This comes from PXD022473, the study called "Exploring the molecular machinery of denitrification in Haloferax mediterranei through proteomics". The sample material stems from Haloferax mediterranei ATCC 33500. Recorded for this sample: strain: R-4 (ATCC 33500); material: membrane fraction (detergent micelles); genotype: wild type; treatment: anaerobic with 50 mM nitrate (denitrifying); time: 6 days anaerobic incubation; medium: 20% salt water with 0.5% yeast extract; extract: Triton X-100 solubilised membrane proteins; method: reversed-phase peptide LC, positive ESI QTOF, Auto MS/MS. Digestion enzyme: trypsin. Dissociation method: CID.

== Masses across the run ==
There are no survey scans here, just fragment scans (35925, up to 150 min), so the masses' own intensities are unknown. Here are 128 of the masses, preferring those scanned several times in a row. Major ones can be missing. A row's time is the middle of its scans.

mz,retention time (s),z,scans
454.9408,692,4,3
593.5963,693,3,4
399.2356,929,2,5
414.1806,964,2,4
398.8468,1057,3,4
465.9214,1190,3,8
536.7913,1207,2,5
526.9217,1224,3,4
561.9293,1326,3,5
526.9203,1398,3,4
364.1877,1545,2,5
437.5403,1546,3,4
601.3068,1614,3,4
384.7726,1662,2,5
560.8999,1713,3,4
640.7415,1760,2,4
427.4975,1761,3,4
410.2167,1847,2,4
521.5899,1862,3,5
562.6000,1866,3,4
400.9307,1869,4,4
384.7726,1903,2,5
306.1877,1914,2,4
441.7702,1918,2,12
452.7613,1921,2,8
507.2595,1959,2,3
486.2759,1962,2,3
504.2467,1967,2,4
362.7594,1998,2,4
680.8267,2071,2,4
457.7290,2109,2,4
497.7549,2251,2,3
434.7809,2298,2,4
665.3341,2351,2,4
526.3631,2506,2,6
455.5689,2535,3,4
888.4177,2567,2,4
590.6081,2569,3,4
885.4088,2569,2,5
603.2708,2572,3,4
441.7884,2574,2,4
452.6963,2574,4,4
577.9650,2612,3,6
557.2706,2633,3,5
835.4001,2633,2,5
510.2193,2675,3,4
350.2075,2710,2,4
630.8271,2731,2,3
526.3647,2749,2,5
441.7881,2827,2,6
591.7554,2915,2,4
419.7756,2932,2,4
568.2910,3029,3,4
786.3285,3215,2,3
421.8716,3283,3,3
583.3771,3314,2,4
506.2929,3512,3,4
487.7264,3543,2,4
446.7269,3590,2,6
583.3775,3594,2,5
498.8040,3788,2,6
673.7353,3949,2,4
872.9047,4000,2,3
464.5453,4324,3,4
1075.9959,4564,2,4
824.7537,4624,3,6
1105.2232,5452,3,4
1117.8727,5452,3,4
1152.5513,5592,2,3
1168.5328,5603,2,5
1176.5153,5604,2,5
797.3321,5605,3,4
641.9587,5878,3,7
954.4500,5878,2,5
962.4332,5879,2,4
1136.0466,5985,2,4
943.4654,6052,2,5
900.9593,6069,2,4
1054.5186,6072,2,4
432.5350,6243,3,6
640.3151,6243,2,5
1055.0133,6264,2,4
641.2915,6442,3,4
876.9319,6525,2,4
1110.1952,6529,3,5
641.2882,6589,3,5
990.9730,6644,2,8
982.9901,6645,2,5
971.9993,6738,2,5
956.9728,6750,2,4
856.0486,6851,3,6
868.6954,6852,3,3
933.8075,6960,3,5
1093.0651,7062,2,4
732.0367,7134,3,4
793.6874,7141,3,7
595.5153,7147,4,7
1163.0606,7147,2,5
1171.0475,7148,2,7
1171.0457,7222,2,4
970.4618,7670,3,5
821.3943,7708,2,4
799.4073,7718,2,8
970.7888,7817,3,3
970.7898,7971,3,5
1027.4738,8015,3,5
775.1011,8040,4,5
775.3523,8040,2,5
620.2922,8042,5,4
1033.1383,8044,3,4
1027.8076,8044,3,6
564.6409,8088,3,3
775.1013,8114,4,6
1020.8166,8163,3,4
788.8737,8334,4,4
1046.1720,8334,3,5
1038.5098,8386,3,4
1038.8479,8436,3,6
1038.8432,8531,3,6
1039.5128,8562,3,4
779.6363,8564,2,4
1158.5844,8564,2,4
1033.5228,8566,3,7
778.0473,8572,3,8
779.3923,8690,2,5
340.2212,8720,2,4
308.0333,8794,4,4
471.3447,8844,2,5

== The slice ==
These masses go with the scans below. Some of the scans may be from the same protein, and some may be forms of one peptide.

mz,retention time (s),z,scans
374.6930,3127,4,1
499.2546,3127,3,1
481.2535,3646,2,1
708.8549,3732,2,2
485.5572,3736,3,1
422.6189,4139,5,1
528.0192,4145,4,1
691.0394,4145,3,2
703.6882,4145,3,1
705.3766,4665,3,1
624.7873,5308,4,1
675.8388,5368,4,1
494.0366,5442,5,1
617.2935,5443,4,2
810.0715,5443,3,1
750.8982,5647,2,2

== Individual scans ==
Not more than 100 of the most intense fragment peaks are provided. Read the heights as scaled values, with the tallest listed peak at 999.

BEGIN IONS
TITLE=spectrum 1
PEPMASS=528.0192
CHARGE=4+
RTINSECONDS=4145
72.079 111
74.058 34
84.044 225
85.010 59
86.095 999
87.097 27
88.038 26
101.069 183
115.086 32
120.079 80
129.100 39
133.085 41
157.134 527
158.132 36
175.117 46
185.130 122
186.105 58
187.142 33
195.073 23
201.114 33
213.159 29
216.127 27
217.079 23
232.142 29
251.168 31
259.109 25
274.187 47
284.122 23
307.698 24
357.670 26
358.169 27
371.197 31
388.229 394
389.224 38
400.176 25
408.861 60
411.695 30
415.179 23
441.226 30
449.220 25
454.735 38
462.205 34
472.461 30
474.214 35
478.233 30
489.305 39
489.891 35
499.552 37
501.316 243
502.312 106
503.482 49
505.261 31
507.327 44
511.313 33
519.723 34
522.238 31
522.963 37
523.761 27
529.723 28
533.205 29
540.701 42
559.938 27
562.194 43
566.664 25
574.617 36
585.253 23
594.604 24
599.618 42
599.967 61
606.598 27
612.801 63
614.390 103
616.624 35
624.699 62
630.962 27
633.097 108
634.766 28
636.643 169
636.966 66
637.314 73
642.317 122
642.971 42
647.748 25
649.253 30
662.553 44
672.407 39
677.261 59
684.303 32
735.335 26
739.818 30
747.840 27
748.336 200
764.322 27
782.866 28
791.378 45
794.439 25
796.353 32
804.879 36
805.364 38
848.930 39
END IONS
Candidate peptides: {"AIQTLKDDDIDTQLINVR + a calcium ion in place of two protons (+37.947 Da) (site open)": "strong"}
Source protein: Adhesin (znuA, I3R775)
Matched peaks:
175.12	y(1)
274.19	y(2)
388.23	y(3)
501.32	y(4)
614.39	y(5)
307.70	y(5)++
612.80	y(10)++
599.62	y(15)+++
642.32	y(16)+++
185.13	b(2)
684.30	b(12)++
748.34	b(13)++
804.88	b(14)++
371.20	y(3)-NH3
186.11	y(3)-NH3++
782.87	y(13)-H2O++
739.82	b(13)-NH3++
796.35	b(14)-NH3++
157.13	a(2)
523.76	precursor-NH3++++
72.08	Imm-V
84.04	Imm-Q-NH3
86.10	Imm-L/I
88.04	Imm-D
101.07	Imm-Q

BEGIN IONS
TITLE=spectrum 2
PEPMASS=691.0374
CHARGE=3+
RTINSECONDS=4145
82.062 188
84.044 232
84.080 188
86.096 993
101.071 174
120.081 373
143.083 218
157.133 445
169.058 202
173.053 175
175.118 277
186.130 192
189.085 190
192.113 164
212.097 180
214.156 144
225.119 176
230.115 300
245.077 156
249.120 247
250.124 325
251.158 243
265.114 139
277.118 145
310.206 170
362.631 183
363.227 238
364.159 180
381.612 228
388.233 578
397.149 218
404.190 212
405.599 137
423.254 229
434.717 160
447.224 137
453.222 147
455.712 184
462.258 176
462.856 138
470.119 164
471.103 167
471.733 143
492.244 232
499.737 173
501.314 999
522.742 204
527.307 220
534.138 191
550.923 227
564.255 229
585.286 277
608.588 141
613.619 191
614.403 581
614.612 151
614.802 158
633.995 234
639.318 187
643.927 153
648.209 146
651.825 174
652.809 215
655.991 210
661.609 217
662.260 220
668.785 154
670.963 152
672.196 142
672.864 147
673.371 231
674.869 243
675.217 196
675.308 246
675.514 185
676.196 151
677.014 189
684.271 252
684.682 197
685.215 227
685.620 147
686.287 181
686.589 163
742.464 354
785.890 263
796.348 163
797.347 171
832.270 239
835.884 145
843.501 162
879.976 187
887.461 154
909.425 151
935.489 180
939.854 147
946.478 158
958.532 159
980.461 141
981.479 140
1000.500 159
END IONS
Compared with scan 1, the neutral mass is about 37.96 Da lighter. Recurring here: scan 1's y(1), y(3), y(4) and y(5). Moved by the same mass, divided by the ion's charge: that scan's b(14)++ to 785.89.
Candidate peptides: {"AIQTLKDDDIDTQLINVR": "very strong"}
Source protein: Adhesin (znuA, I3R775)
Matched peaks:
175.12	y(1)
388.23	y(3)
501.31	y(4)
251.16	y(4)++
614.40	y(5)
742.46	y(6)
843.50	y(7)
958.53	y(8)
879.98	y(15)++
1000.50	b(9)
614.80	b(11)++
785.89	b(14)++
527.31	y(9)-H2O++
935.49	y(16)-NH3++
434.72	b(8)-NH3++
492.24	b(9)-NH3++
157.13	a(2)
84.04	Imm-Q-NH3
84.08	Imm-K-NH3
86.10	Imm-L/I
101.07	Imm-Q

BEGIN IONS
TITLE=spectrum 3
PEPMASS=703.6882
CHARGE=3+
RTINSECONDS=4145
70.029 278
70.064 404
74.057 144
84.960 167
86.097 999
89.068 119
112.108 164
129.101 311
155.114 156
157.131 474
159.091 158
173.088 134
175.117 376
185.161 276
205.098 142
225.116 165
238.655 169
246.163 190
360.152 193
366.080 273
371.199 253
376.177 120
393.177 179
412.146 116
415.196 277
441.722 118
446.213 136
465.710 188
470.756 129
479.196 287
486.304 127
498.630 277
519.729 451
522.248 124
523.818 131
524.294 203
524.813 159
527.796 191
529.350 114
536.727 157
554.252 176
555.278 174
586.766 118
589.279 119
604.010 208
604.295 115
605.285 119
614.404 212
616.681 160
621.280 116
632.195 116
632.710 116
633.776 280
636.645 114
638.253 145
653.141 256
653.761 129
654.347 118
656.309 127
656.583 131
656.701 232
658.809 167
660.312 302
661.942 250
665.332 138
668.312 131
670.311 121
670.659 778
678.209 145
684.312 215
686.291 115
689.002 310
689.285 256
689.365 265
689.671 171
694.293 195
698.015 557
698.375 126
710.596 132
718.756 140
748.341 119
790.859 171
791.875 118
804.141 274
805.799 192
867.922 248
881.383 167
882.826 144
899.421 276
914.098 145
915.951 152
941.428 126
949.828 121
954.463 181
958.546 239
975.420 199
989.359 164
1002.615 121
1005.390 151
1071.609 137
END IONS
Candidate peptides: not identified

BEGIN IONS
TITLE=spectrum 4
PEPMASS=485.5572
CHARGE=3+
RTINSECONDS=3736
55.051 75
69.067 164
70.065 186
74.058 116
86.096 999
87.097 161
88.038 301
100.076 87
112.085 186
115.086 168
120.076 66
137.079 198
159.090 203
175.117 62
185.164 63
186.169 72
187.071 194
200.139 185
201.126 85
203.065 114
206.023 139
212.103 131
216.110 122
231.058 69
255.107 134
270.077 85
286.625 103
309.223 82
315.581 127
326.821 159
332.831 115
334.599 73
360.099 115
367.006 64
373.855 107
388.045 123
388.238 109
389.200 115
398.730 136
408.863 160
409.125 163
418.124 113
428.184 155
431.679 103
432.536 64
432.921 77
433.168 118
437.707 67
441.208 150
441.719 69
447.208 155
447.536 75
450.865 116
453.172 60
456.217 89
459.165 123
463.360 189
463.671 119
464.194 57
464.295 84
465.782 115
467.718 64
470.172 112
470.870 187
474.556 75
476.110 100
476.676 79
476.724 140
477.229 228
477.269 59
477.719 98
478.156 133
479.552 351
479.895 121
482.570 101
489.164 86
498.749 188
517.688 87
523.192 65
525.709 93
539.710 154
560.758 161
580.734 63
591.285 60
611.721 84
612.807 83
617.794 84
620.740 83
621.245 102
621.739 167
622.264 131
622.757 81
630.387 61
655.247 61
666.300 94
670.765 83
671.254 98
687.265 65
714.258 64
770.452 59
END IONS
Candidate peptides: not identified

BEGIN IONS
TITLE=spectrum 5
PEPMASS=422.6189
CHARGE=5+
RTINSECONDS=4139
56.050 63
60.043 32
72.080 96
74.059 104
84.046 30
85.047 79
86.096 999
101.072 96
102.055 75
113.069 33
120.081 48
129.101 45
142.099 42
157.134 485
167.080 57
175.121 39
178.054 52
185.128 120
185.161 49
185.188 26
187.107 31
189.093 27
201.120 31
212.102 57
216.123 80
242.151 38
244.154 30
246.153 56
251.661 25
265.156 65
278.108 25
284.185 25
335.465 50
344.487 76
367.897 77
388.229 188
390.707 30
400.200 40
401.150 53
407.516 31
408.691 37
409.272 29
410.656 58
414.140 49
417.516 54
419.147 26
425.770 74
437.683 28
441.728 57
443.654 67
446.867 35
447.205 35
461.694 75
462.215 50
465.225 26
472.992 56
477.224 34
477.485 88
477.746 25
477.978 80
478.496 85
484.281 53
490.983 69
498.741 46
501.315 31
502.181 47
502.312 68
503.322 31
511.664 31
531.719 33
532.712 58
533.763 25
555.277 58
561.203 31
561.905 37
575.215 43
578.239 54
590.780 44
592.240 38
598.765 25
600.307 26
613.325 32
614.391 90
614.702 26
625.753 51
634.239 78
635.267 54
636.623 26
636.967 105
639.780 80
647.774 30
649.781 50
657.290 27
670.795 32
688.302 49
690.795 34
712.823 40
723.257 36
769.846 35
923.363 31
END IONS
Candidate peptides: {"AIQTLKDDDIDTQLINVR plus a calcium ion in place of two protons (+37.947 Da), site not determined": "weak"}
Source protein: Adhesin (znuA, I3R775), if the peptide is right
Matched peaks:
175.12	y(1)
388.23	y(3)
501.32	y(4)
614.39	y(5)
498.74	y(8)++
555.28	y(9)++
185.13	b(2)
484.28	y(4)-NH3
157.13	a(2)
72.08	Imm-V
74.06	Imm-T
84.05	Imm-Q-NH3
86.10	Imm-L/I

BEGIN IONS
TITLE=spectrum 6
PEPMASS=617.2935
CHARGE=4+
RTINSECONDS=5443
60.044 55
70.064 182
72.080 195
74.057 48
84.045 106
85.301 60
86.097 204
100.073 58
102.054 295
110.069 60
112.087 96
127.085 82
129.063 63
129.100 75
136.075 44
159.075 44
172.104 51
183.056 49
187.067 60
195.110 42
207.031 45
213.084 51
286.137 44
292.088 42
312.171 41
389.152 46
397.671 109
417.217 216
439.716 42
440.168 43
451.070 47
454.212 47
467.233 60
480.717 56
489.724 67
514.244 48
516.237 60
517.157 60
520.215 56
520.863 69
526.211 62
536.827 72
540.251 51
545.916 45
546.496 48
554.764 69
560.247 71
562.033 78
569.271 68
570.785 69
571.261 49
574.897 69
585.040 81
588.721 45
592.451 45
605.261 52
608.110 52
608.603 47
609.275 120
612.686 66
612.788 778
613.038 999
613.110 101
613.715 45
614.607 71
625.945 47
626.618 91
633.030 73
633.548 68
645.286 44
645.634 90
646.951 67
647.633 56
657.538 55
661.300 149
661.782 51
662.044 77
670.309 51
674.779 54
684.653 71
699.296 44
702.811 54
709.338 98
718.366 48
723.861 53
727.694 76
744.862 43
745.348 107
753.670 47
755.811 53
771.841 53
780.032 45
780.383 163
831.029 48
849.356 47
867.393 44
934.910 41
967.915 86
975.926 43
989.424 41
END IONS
Candidate peptides: {"EGVELVELAASLDRDEEGVGQGR and a calcium ion in place of two protons (+37.947 Da), position not fixed by the fragments": "weak"}
Source protein: Adhesin (znuA, I3R775), if the peptide is right
Matched peaks:
417.22	y(4)
609.28	y(11)++
709.34	y(13)++
744.86	y(14)++
780.38	y(15)++
646.95	y(18)+++
684.65	y(19)+++
187.07	b(2)
286.14	b(3)
975.93	b(18)++
771.84	y(15)-NH3++
102.05	a(1)
159.08	a(2)
612.79	precursor-H2O++++
613.04	precursor-NH3++++
60.04	Imm-S
72.08	Imm-V
84.05	Imm-E-H2O
86.10	Imm-L/I
112.09	Imm-R-NH3

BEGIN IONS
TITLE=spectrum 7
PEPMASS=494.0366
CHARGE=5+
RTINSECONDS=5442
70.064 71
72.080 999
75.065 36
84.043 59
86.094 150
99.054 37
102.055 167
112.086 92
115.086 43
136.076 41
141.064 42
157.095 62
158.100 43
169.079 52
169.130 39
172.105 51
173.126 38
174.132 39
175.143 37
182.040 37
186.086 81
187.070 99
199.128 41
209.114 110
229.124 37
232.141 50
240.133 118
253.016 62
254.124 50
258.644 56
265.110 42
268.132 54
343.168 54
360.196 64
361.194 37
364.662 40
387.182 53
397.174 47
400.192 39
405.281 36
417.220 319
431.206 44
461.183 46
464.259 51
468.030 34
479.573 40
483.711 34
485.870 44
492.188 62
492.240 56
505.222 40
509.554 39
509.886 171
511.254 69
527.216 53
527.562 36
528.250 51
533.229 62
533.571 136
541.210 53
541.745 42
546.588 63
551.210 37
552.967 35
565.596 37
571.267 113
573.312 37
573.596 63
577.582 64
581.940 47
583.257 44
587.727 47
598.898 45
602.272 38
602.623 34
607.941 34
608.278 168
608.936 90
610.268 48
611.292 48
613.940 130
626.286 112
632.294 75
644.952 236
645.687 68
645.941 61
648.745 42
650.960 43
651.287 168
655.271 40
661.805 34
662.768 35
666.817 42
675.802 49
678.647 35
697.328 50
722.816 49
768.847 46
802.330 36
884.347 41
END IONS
Candidate peptides: {"EGVELVELAASLDRDEEGVGQGR and a calcium ion in place of two protons (+37.947 Da), position not fixed by the fragments": "weak"}
Source protein: Adhesin (znuA, I3R775), if the peptide is right
Matched peaks:
232.14	y(2)
360.20	y(3)
417.22	y(4)
209.11	y(4)++
258.64	y(5)++
573.31	y(6)
485.87	y(13)+++
509.55	y(14)+++
533.23	y(15)+++
613.94	y(17)+++
187.07	b(2)
343.17	y(3)-NH3
400.19	y(4)-NH3
675.80	y(12)-H2O++
268.13	b(3)-H2O
397.17	b(4)-H2O
102.06	a(1)
72.08	Imm-V
84.04	Imm-E-H2O
86.09	Imm-L/I
112.09	Imm-R-NH3

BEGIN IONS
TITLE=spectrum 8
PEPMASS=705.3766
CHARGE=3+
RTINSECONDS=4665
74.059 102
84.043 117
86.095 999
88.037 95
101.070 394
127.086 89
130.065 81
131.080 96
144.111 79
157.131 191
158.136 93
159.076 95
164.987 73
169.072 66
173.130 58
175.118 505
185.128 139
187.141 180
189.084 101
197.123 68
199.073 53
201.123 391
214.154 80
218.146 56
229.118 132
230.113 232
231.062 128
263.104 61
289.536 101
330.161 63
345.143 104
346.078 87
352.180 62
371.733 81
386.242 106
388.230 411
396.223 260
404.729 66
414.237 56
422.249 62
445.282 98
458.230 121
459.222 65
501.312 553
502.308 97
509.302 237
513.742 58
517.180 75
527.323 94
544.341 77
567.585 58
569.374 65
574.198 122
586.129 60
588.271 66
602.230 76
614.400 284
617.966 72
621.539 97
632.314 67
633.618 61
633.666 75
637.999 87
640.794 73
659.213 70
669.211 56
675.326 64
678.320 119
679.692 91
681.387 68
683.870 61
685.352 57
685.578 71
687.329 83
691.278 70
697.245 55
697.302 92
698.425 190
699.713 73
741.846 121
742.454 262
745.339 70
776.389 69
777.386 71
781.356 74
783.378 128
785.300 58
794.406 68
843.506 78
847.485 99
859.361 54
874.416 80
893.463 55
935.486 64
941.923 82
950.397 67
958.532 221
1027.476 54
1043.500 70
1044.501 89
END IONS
Compared with scan 2, the neutral mass is about 43.02 Da heavier. Shared peaks include that scan's y(1), y(3), y(4), y(5), y(6), y(7) and y(8). Shifted by that mass: that scan's b(9) to 1043.50.
Candidate peptides: {"AIQTLK(+43.01)DDDIDTQLINVR": "strong"}
Source protein: Adhesin (znuA, I3R775)
Matched peaks:
175.12	y(1)
388.23	y(3)
501.31	y(4)
614.40	y(5)
742.45	y(6)
371.73	y(6)++
843.51	y(7)
422.25	y(7)++
958.53	y(8)
794.41	y(13)++
185.13	b(2)
414.24	b(4)
527.32	b(5)
698.43	b(6)
1043.50	b(9)
396.22	b(4)-H2O
509.30	b(5)-H2O
681.39	b(6)-NH3
513.74	b(9)-NH3++
678.32	b(12)-NH3++
741.85	b(13)-H2O++
157.13	a(2)
386.24	a(4)
201.12	int DI-CO
229.12	int DI
230.11	int QT
231.06	int DD
345.14	int DTQ
74.06	Imm-T
86.10	Imm-L/I
101.07	Imm-Q
1044.50	b(9) isotope

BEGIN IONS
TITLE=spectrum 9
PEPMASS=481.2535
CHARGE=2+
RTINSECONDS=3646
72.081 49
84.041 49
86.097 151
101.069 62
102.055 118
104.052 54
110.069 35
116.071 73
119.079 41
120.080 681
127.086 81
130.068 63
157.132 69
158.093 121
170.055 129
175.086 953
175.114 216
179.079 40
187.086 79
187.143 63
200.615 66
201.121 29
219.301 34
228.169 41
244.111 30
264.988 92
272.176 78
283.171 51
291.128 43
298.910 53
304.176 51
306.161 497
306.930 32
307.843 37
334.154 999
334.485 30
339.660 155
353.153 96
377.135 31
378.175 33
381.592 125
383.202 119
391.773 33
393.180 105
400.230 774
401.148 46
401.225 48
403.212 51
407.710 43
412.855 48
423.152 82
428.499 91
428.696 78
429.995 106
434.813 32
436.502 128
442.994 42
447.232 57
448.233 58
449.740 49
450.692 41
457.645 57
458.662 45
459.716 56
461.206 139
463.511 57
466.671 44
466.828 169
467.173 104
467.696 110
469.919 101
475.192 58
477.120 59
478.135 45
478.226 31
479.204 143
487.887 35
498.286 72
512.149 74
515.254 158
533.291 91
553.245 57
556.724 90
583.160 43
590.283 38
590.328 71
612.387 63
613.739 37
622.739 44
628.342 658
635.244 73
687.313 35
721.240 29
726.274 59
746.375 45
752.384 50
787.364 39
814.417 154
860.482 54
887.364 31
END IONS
Candidate peptides: {"FWLDPQR": "strong"}
Source protein: Adhesin (znuA, I3R775)
Matched peaks:
400.23	y(3)
515.25	y(4)
628.34	y(5)
814.42	y(6)
407.71	y(6)++
334.15	b(2)
447.23	b(3)
787.36	b(6)
158.09	y(1)-NH3
383.20	y(3)-NH3
306.16	a(2)
86.10	Imm-L/I
101.07	Imm-Q
120.08	Imm-F

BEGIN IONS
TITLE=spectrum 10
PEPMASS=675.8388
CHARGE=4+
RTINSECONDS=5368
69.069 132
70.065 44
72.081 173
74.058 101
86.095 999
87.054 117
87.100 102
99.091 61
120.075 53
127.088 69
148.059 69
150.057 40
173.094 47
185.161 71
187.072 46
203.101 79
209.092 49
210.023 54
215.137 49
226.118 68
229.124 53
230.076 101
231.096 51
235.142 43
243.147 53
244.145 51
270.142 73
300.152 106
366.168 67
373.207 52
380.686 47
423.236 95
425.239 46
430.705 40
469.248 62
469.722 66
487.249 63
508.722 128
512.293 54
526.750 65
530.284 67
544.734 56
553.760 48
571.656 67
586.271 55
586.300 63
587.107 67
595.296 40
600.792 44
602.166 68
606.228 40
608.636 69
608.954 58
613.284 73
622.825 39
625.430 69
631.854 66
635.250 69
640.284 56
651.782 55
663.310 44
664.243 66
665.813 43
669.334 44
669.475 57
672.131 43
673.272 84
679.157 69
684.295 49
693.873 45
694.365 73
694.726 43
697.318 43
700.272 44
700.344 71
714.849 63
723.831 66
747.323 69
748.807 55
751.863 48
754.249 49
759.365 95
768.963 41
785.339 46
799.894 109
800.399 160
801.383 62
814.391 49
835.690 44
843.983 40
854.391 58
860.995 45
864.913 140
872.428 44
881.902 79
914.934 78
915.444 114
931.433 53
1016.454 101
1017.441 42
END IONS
Candidate peptides: {"AK(+43.01)TSVDNITEGLVELAPDHEDTFR": "very weak", "(+43.01)-AKTSVDNITEGLVELAPDHEDTFR": "very weak"}
Too few site-determining ions to place the modification firmly.
Source protein: Adhesin (znuA, I3R775), if the peptide is right
Matched peaks for the leading candidate:
423.24	y(3)
1016.45	y(8)
508.72	y(8)++
600.79	y(10)++
714.85	y(12)++
799.89	y(14)++
914.93	y(16)++
243.15	b(2)
530.28	b(5)
759.37	b(7)
487.25	b(9)++
226.12	b(2)-NH3
70.07	Imm-P
72.08	Imm-V
86.10	Imm-L/I
87.05	Imm-N
87.10	Imm-L/I isotope
800.40	y(14)++ isotope
915.44	y(16)++ isotope

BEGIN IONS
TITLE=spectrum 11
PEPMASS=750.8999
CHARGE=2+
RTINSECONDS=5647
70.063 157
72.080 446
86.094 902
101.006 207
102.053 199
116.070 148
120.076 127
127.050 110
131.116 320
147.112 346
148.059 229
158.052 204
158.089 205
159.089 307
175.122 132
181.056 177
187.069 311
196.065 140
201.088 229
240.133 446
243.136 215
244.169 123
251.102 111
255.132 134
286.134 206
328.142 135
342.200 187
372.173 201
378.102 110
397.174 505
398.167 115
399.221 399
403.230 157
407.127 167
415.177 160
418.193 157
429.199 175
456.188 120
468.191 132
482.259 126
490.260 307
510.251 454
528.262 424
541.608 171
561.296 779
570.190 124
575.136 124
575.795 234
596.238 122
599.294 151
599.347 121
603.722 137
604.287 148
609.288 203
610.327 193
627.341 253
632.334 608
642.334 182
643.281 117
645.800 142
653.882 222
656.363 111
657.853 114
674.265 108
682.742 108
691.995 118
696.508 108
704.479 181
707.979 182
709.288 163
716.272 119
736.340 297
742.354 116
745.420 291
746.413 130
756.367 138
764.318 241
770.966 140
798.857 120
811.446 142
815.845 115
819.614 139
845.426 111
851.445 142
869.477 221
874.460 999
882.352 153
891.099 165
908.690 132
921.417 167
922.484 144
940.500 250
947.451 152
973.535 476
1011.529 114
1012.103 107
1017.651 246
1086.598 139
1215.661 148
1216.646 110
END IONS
Candidate peptides: {"EGVELVELAASLDR": "very strong"}
Source protein: Adhesin (znuA, I3R775)
Matched peaks:
175.12	y(1)
403.23	y(3)
490.26	y(4)
561.30	y(5)
632.33	y(6)
745.42	y(7)
874.46	y(8)
973.54	y(9)
1086.60	y(10)
1215.66	y(11)
187.07	b(2)
286.13	b(3)
415.18	b(4)
528.26	b(5)
627.34	b(6)
756.37	b(7)
869.48	b(8)
940.50	b(9)
1011.53	b(10)
397.17	b(4)-H2O
510.25	b(5)-H2O
851.45	b(8)-H2O
922.48	b(9)-H2O
102.05	a(1)
342.20	int VEL
399.22	int GVEL
72.08	Imm-V
86.09	Imm-L/I

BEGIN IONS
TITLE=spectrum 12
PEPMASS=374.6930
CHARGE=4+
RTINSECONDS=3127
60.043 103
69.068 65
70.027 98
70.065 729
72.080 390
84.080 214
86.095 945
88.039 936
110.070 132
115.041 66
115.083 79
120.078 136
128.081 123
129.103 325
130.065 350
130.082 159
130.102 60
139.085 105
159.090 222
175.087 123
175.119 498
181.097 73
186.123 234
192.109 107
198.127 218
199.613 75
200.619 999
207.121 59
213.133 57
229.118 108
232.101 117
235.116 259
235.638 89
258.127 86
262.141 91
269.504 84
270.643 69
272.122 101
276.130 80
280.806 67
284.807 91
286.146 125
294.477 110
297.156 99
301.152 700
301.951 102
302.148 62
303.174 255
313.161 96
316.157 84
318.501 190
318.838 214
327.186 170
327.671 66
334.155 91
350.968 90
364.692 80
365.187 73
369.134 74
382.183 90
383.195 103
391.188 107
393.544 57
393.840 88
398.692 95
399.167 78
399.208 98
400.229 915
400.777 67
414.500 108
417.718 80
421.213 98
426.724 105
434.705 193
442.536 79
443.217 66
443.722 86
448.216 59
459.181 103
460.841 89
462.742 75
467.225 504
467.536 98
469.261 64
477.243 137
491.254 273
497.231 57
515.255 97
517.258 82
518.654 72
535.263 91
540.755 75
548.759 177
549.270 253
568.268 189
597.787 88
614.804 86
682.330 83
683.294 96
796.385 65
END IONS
Candidate peptides: {"GKDPHFWLDPQR": "very strong"}
Source protein: Adhesin (znuA, I3R775)
Matched peaks:
175.12	y(1)
303.17	y(2)
400.23	y(3)
200.62	y(3)++
515.26	y(4)
258.13	y(4)++
399.21	y(9)+++
186.12	b(2)
301.15	b(3)
535.26	b(5)
682.33	b(6)
434.71	b(7)++
491.25	b(8)++
548.76	b(9)++
286.15	y(2)-NH3
192.11	y(3)-NH3++
517.26	b(5)-H2O
229.12	int LD
334.16	int FW
568.27	int PHFW
70.07	Imm-P
84.08	Imm-K-NH3
86.10	Imm-L/I
88.04	Imm-D
110.07	Imm-H
120.08	Imm-F
159.09	Imm-W

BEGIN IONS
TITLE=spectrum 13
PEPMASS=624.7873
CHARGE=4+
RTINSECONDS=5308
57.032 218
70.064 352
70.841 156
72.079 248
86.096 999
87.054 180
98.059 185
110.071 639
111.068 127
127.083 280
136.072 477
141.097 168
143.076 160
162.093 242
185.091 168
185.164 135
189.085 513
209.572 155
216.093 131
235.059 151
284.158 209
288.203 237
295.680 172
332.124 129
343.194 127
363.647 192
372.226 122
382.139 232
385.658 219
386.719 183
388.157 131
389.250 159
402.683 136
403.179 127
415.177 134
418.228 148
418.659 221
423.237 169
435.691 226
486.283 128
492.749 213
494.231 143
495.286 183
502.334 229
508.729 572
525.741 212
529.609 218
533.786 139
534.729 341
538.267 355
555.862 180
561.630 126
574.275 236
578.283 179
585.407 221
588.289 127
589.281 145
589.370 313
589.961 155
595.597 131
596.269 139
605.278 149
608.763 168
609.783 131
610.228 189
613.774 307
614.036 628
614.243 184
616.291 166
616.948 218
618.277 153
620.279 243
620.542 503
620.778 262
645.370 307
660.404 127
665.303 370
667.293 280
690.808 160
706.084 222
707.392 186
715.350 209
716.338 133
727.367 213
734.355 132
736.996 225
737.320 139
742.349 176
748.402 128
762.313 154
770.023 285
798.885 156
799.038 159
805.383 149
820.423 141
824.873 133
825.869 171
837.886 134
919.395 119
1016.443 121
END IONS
Candidate peptides: {"TSVDNITEGLVELAPDHEDTFR + a calcium ion in place of two protons (+37.947 Da) (site open)": "strong"}
Source protein: Adhesin (znuA, I3R775)
Matched peaks:
423.24	y(3)
538.27	y(4)
667.29	y(5)
402.68	y(6)++
919.40	y(7)
1016.44	y(8)
508.73	y(8)++
665.30	y(11)++
737.00	y(19)+++
770.02	y(20)+++
799.04	y(21)+++
189.09	b(2)
403.18	b(4)
620.28	precursor-H2O++++
382.14	int DHE
70.06	Imm-P
72.08	Imm-V
86.10	Imm-L/I
87.05	Imm-N
110.07	Imm-H

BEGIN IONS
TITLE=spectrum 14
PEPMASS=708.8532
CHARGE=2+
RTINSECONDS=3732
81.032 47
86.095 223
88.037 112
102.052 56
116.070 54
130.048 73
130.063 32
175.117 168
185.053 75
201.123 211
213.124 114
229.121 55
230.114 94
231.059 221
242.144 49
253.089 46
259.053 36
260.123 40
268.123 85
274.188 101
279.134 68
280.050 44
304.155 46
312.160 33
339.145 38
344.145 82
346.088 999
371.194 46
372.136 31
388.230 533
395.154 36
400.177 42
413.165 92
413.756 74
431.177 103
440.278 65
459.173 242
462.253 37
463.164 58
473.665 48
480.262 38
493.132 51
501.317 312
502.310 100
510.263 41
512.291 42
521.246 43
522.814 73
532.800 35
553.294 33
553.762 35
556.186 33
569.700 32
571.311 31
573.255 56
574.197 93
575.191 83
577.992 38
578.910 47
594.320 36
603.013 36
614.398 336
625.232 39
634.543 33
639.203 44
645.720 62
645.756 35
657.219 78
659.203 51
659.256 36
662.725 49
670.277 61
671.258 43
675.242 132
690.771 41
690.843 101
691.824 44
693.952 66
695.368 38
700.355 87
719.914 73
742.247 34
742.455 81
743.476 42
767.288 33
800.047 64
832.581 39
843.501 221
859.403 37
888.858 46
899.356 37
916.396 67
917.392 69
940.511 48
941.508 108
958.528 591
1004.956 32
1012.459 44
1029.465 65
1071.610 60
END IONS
Against scan 2, this peptide measures about 654.40 Da lighter. The peaks in common include scan 2's y(1), y(3), y(4), y(5), y(6), y(7) and y(8).
Candidate peptides: {"DDDIDTQLINVR": "very strong"}
Source protein: Adhesin (znuA, I3R775)
Matched peaks:
175.12	y(1)
274.19	y(2)
388.23	y(3)
501.32	y(4)
614.40	y(5)
742.46	y(6)
843.50	y(7)
958.53	y(8)
1071.61	y(9)
231.06	b(2)
346.09	b(3)
459.17	b(4)
574.20	b(5)
675.24	b(6)
916.40	b(8)
1029.47	b(9)
940.51	y(8)-H2O
941.51	y(8)-NH3
556.19	b(5)-H2O
899.36	b(8)-NH3
1012.46	b(9)-NH3
431.18	a(4)
230.11	int TQ
344.15	int DDI
86.10	Imm-L/I
917.39	b(8) isotope

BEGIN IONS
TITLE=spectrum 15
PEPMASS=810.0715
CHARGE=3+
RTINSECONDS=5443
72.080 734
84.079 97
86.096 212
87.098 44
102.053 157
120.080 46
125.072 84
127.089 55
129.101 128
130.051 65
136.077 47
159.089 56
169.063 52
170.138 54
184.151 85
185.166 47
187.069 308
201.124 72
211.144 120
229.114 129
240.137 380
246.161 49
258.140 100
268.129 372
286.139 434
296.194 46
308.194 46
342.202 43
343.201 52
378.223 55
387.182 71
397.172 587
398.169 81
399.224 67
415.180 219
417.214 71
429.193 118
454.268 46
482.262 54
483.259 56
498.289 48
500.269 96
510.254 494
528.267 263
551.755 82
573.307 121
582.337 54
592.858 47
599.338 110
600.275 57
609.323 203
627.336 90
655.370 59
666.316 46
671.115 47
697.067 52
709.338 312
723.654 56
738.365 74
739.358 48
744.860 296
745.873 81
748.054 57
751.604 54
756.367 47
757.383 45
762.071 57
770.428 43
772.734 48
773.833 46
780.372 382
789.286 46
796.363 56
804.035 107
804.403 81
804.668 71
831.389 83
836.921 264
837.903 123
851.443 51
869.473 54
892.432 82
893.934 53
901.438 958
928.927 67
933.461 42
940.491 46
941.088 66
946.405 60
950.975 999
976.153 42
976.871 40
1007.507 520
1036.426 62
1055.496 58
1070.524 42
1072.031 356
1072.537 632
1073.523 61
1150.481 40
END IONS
Compared with scan 11, this peptide measures about 927.41 Da heavier. The peaks in common include scan 11's b(2), b(3), b(4), b(5), b(6), b(7), b(8) and b(9).
Candidate peptides: {"EGVELVELAASLDRDEEGVGQGR": "very strong"}
Source protein: Adhesin (znuA, I3R775)
Matched peaks:
417.21	y(4)
573.31	y(6)
831.39	y(8)
946.41	y(9)
551.76	y(10)++
709.34	y(13)++
744.86	y(14)++
780.37	y(15)++
836.92	y(16)++
901.44	y(17)++
950.98	y(18)++
1007.51	y(19)++
1072.03	y(20)++
187.07	b(2)
286.14	b(3)
415.18	b(4)
528.27	b(5)
627.34	b(6)
756.37	b(7)
869.47	b(8)
940.49	b(9)
600.28	y(11)-H2O++
892.43	y(17)-H2O++
169.06	b(2)-H2O
268.13	b(3)-H2O
397.17	b(4)-H2O
510.25	b(5)-H2O
609.32	b(6)-H2O
738.37	b(7)-H2O
851.44	b(8)-H2O
258.14	a(3)
500.27	a(5)
599.34	a(6)
804.40	precursor-NH3+++
201.12	int SL
342.20	int VEL
399.22	int GVEL
72.08	Imm-V
86.10	Imm-L/I
87.10	Imm-L/I isotope
1072.54	y(20)++ isotope

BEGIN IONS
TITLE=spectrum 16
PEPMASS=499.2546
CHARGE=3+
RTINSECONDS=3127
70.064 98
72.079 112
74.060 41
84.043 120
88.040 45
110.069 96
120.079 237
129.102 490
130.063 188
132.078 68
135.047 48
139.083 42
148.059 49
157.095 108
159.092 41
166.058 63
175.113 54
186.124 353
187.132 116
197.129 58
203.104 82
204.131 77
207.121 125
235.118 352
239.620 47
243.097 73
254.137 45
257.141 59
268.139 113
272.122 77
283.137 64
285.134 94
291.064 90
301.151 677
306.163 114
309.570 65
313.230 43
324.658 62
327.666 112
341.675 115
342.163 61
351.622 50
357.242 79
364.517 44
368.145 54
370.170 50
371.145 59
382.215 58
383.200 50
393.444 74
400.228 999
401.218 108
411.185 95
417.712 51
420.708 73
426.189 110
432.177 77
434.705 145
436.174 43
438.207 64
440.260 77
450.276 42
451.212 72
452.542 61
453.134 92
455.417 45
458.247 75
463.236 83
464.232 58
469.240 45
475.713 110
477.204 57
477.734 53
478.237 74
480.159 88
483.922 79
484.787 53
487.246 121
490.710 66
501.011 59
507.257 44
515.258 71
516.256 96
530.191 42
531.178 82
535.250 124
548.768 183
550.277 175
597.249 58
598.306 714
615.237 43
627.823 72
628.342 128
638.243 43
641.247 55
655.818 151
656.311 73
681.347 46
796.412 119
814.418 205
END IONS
Same neutral mass as scan 12, at another charge and at about the same time. Recurring here: that scan's b(2), b(3), b(7)++, b(9)++, y(3) and y(4).
Candidate peptides: {"GKDPHFWLDPQR": "very strong"}
Source protein: Adhesin (znuA, I3R775)
Matched peaks:
400.23	y(3)
515.26	y(4)
628.34	y(5)
814.42	y(6)
598.31	y(9)++
655.82	y(10)++
186.12	b(2)
301.15	b(3)
268.14	b(5)++
341.68	b(6)++
434.71	b(7)++
548.77	b(9)++
383.20	y(3)-NH3
306.16	y(5)-NH3++
796.41	y(6)-H2O
283.14	b(3)-H2O
426.19	b(7)-NH3++
235.12	int PH
257.14	int HF-CO
285.13	int HF
681.35	int PHFWL
70.06	Imm-P
88.04	Imm-D
110.07	Imm-H
120.08	Imm-F
159.09	Imm-W

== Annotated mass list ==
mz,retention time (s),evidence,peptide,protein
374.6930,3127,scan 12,GKDPHFWLDPQR,znuA
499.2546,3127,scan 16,GKDPHFWLDPQR,znuA
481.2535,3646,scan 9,FWLDPQR,znuA
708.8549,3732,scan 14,DDDIDTQLINVR,znuA
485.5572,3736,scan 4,unknown,-
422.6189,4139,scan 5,AIQTLKDDDIDTQLINVR + a calcium ion in place of two protons (+37.947 Da) (site open) (only a guess),"znuA, if the peptide is right"
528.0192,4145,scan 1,AIQTLKDDDIDTQLINVR + a calcium ion in place of two protons (+37.947 Da) (site open),znuA
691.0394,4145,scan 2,AIQTLKDDDIDTQLINVR,znuA
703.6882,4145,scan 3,unknown,-
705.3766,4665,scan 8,AIQTLK(+43.01)DDDIDTQLINVR,znuA
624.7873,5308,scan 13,TSVDNITEGLVELAPDHEDTFR with a calcium ion in place of two protons (+37.947 Da) (unlocalised),znuA
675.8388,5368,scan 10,AK(+43.01)TSVDNITEGLVELAPDHEDTFR (only a guess),"znuA, if the peptide is right"
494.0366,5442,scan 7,"EGVELVELAASLDRDEEGVGQGR, carrying a calcium ion in place of two protons (+37.947 Da) at an undetermined site (only a guess)","znuA, if the peptide is right"
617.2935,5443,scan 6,"EGVELVELAASLDRDEEGVGQGR plus a calcium ion in place of two protons (+37.947 Da), site not determined (only a guess)","znuA, if the peptide is right"
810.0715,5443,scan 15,EGVELVELAASLDRDEEGVGQGR,znuA
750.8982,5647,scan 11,EGVELVELAASLDR,znuA

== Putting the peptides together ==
- Scans 1, 2, 8, 9, 11, 12, 13, 14, 15 and 16: 7 peptides of Adhesin (znuA, I3R775). These scans cover residues 120-172 and 175-196 of its 358 residues. Scans 5, 6, 7 and 10 may belong here too.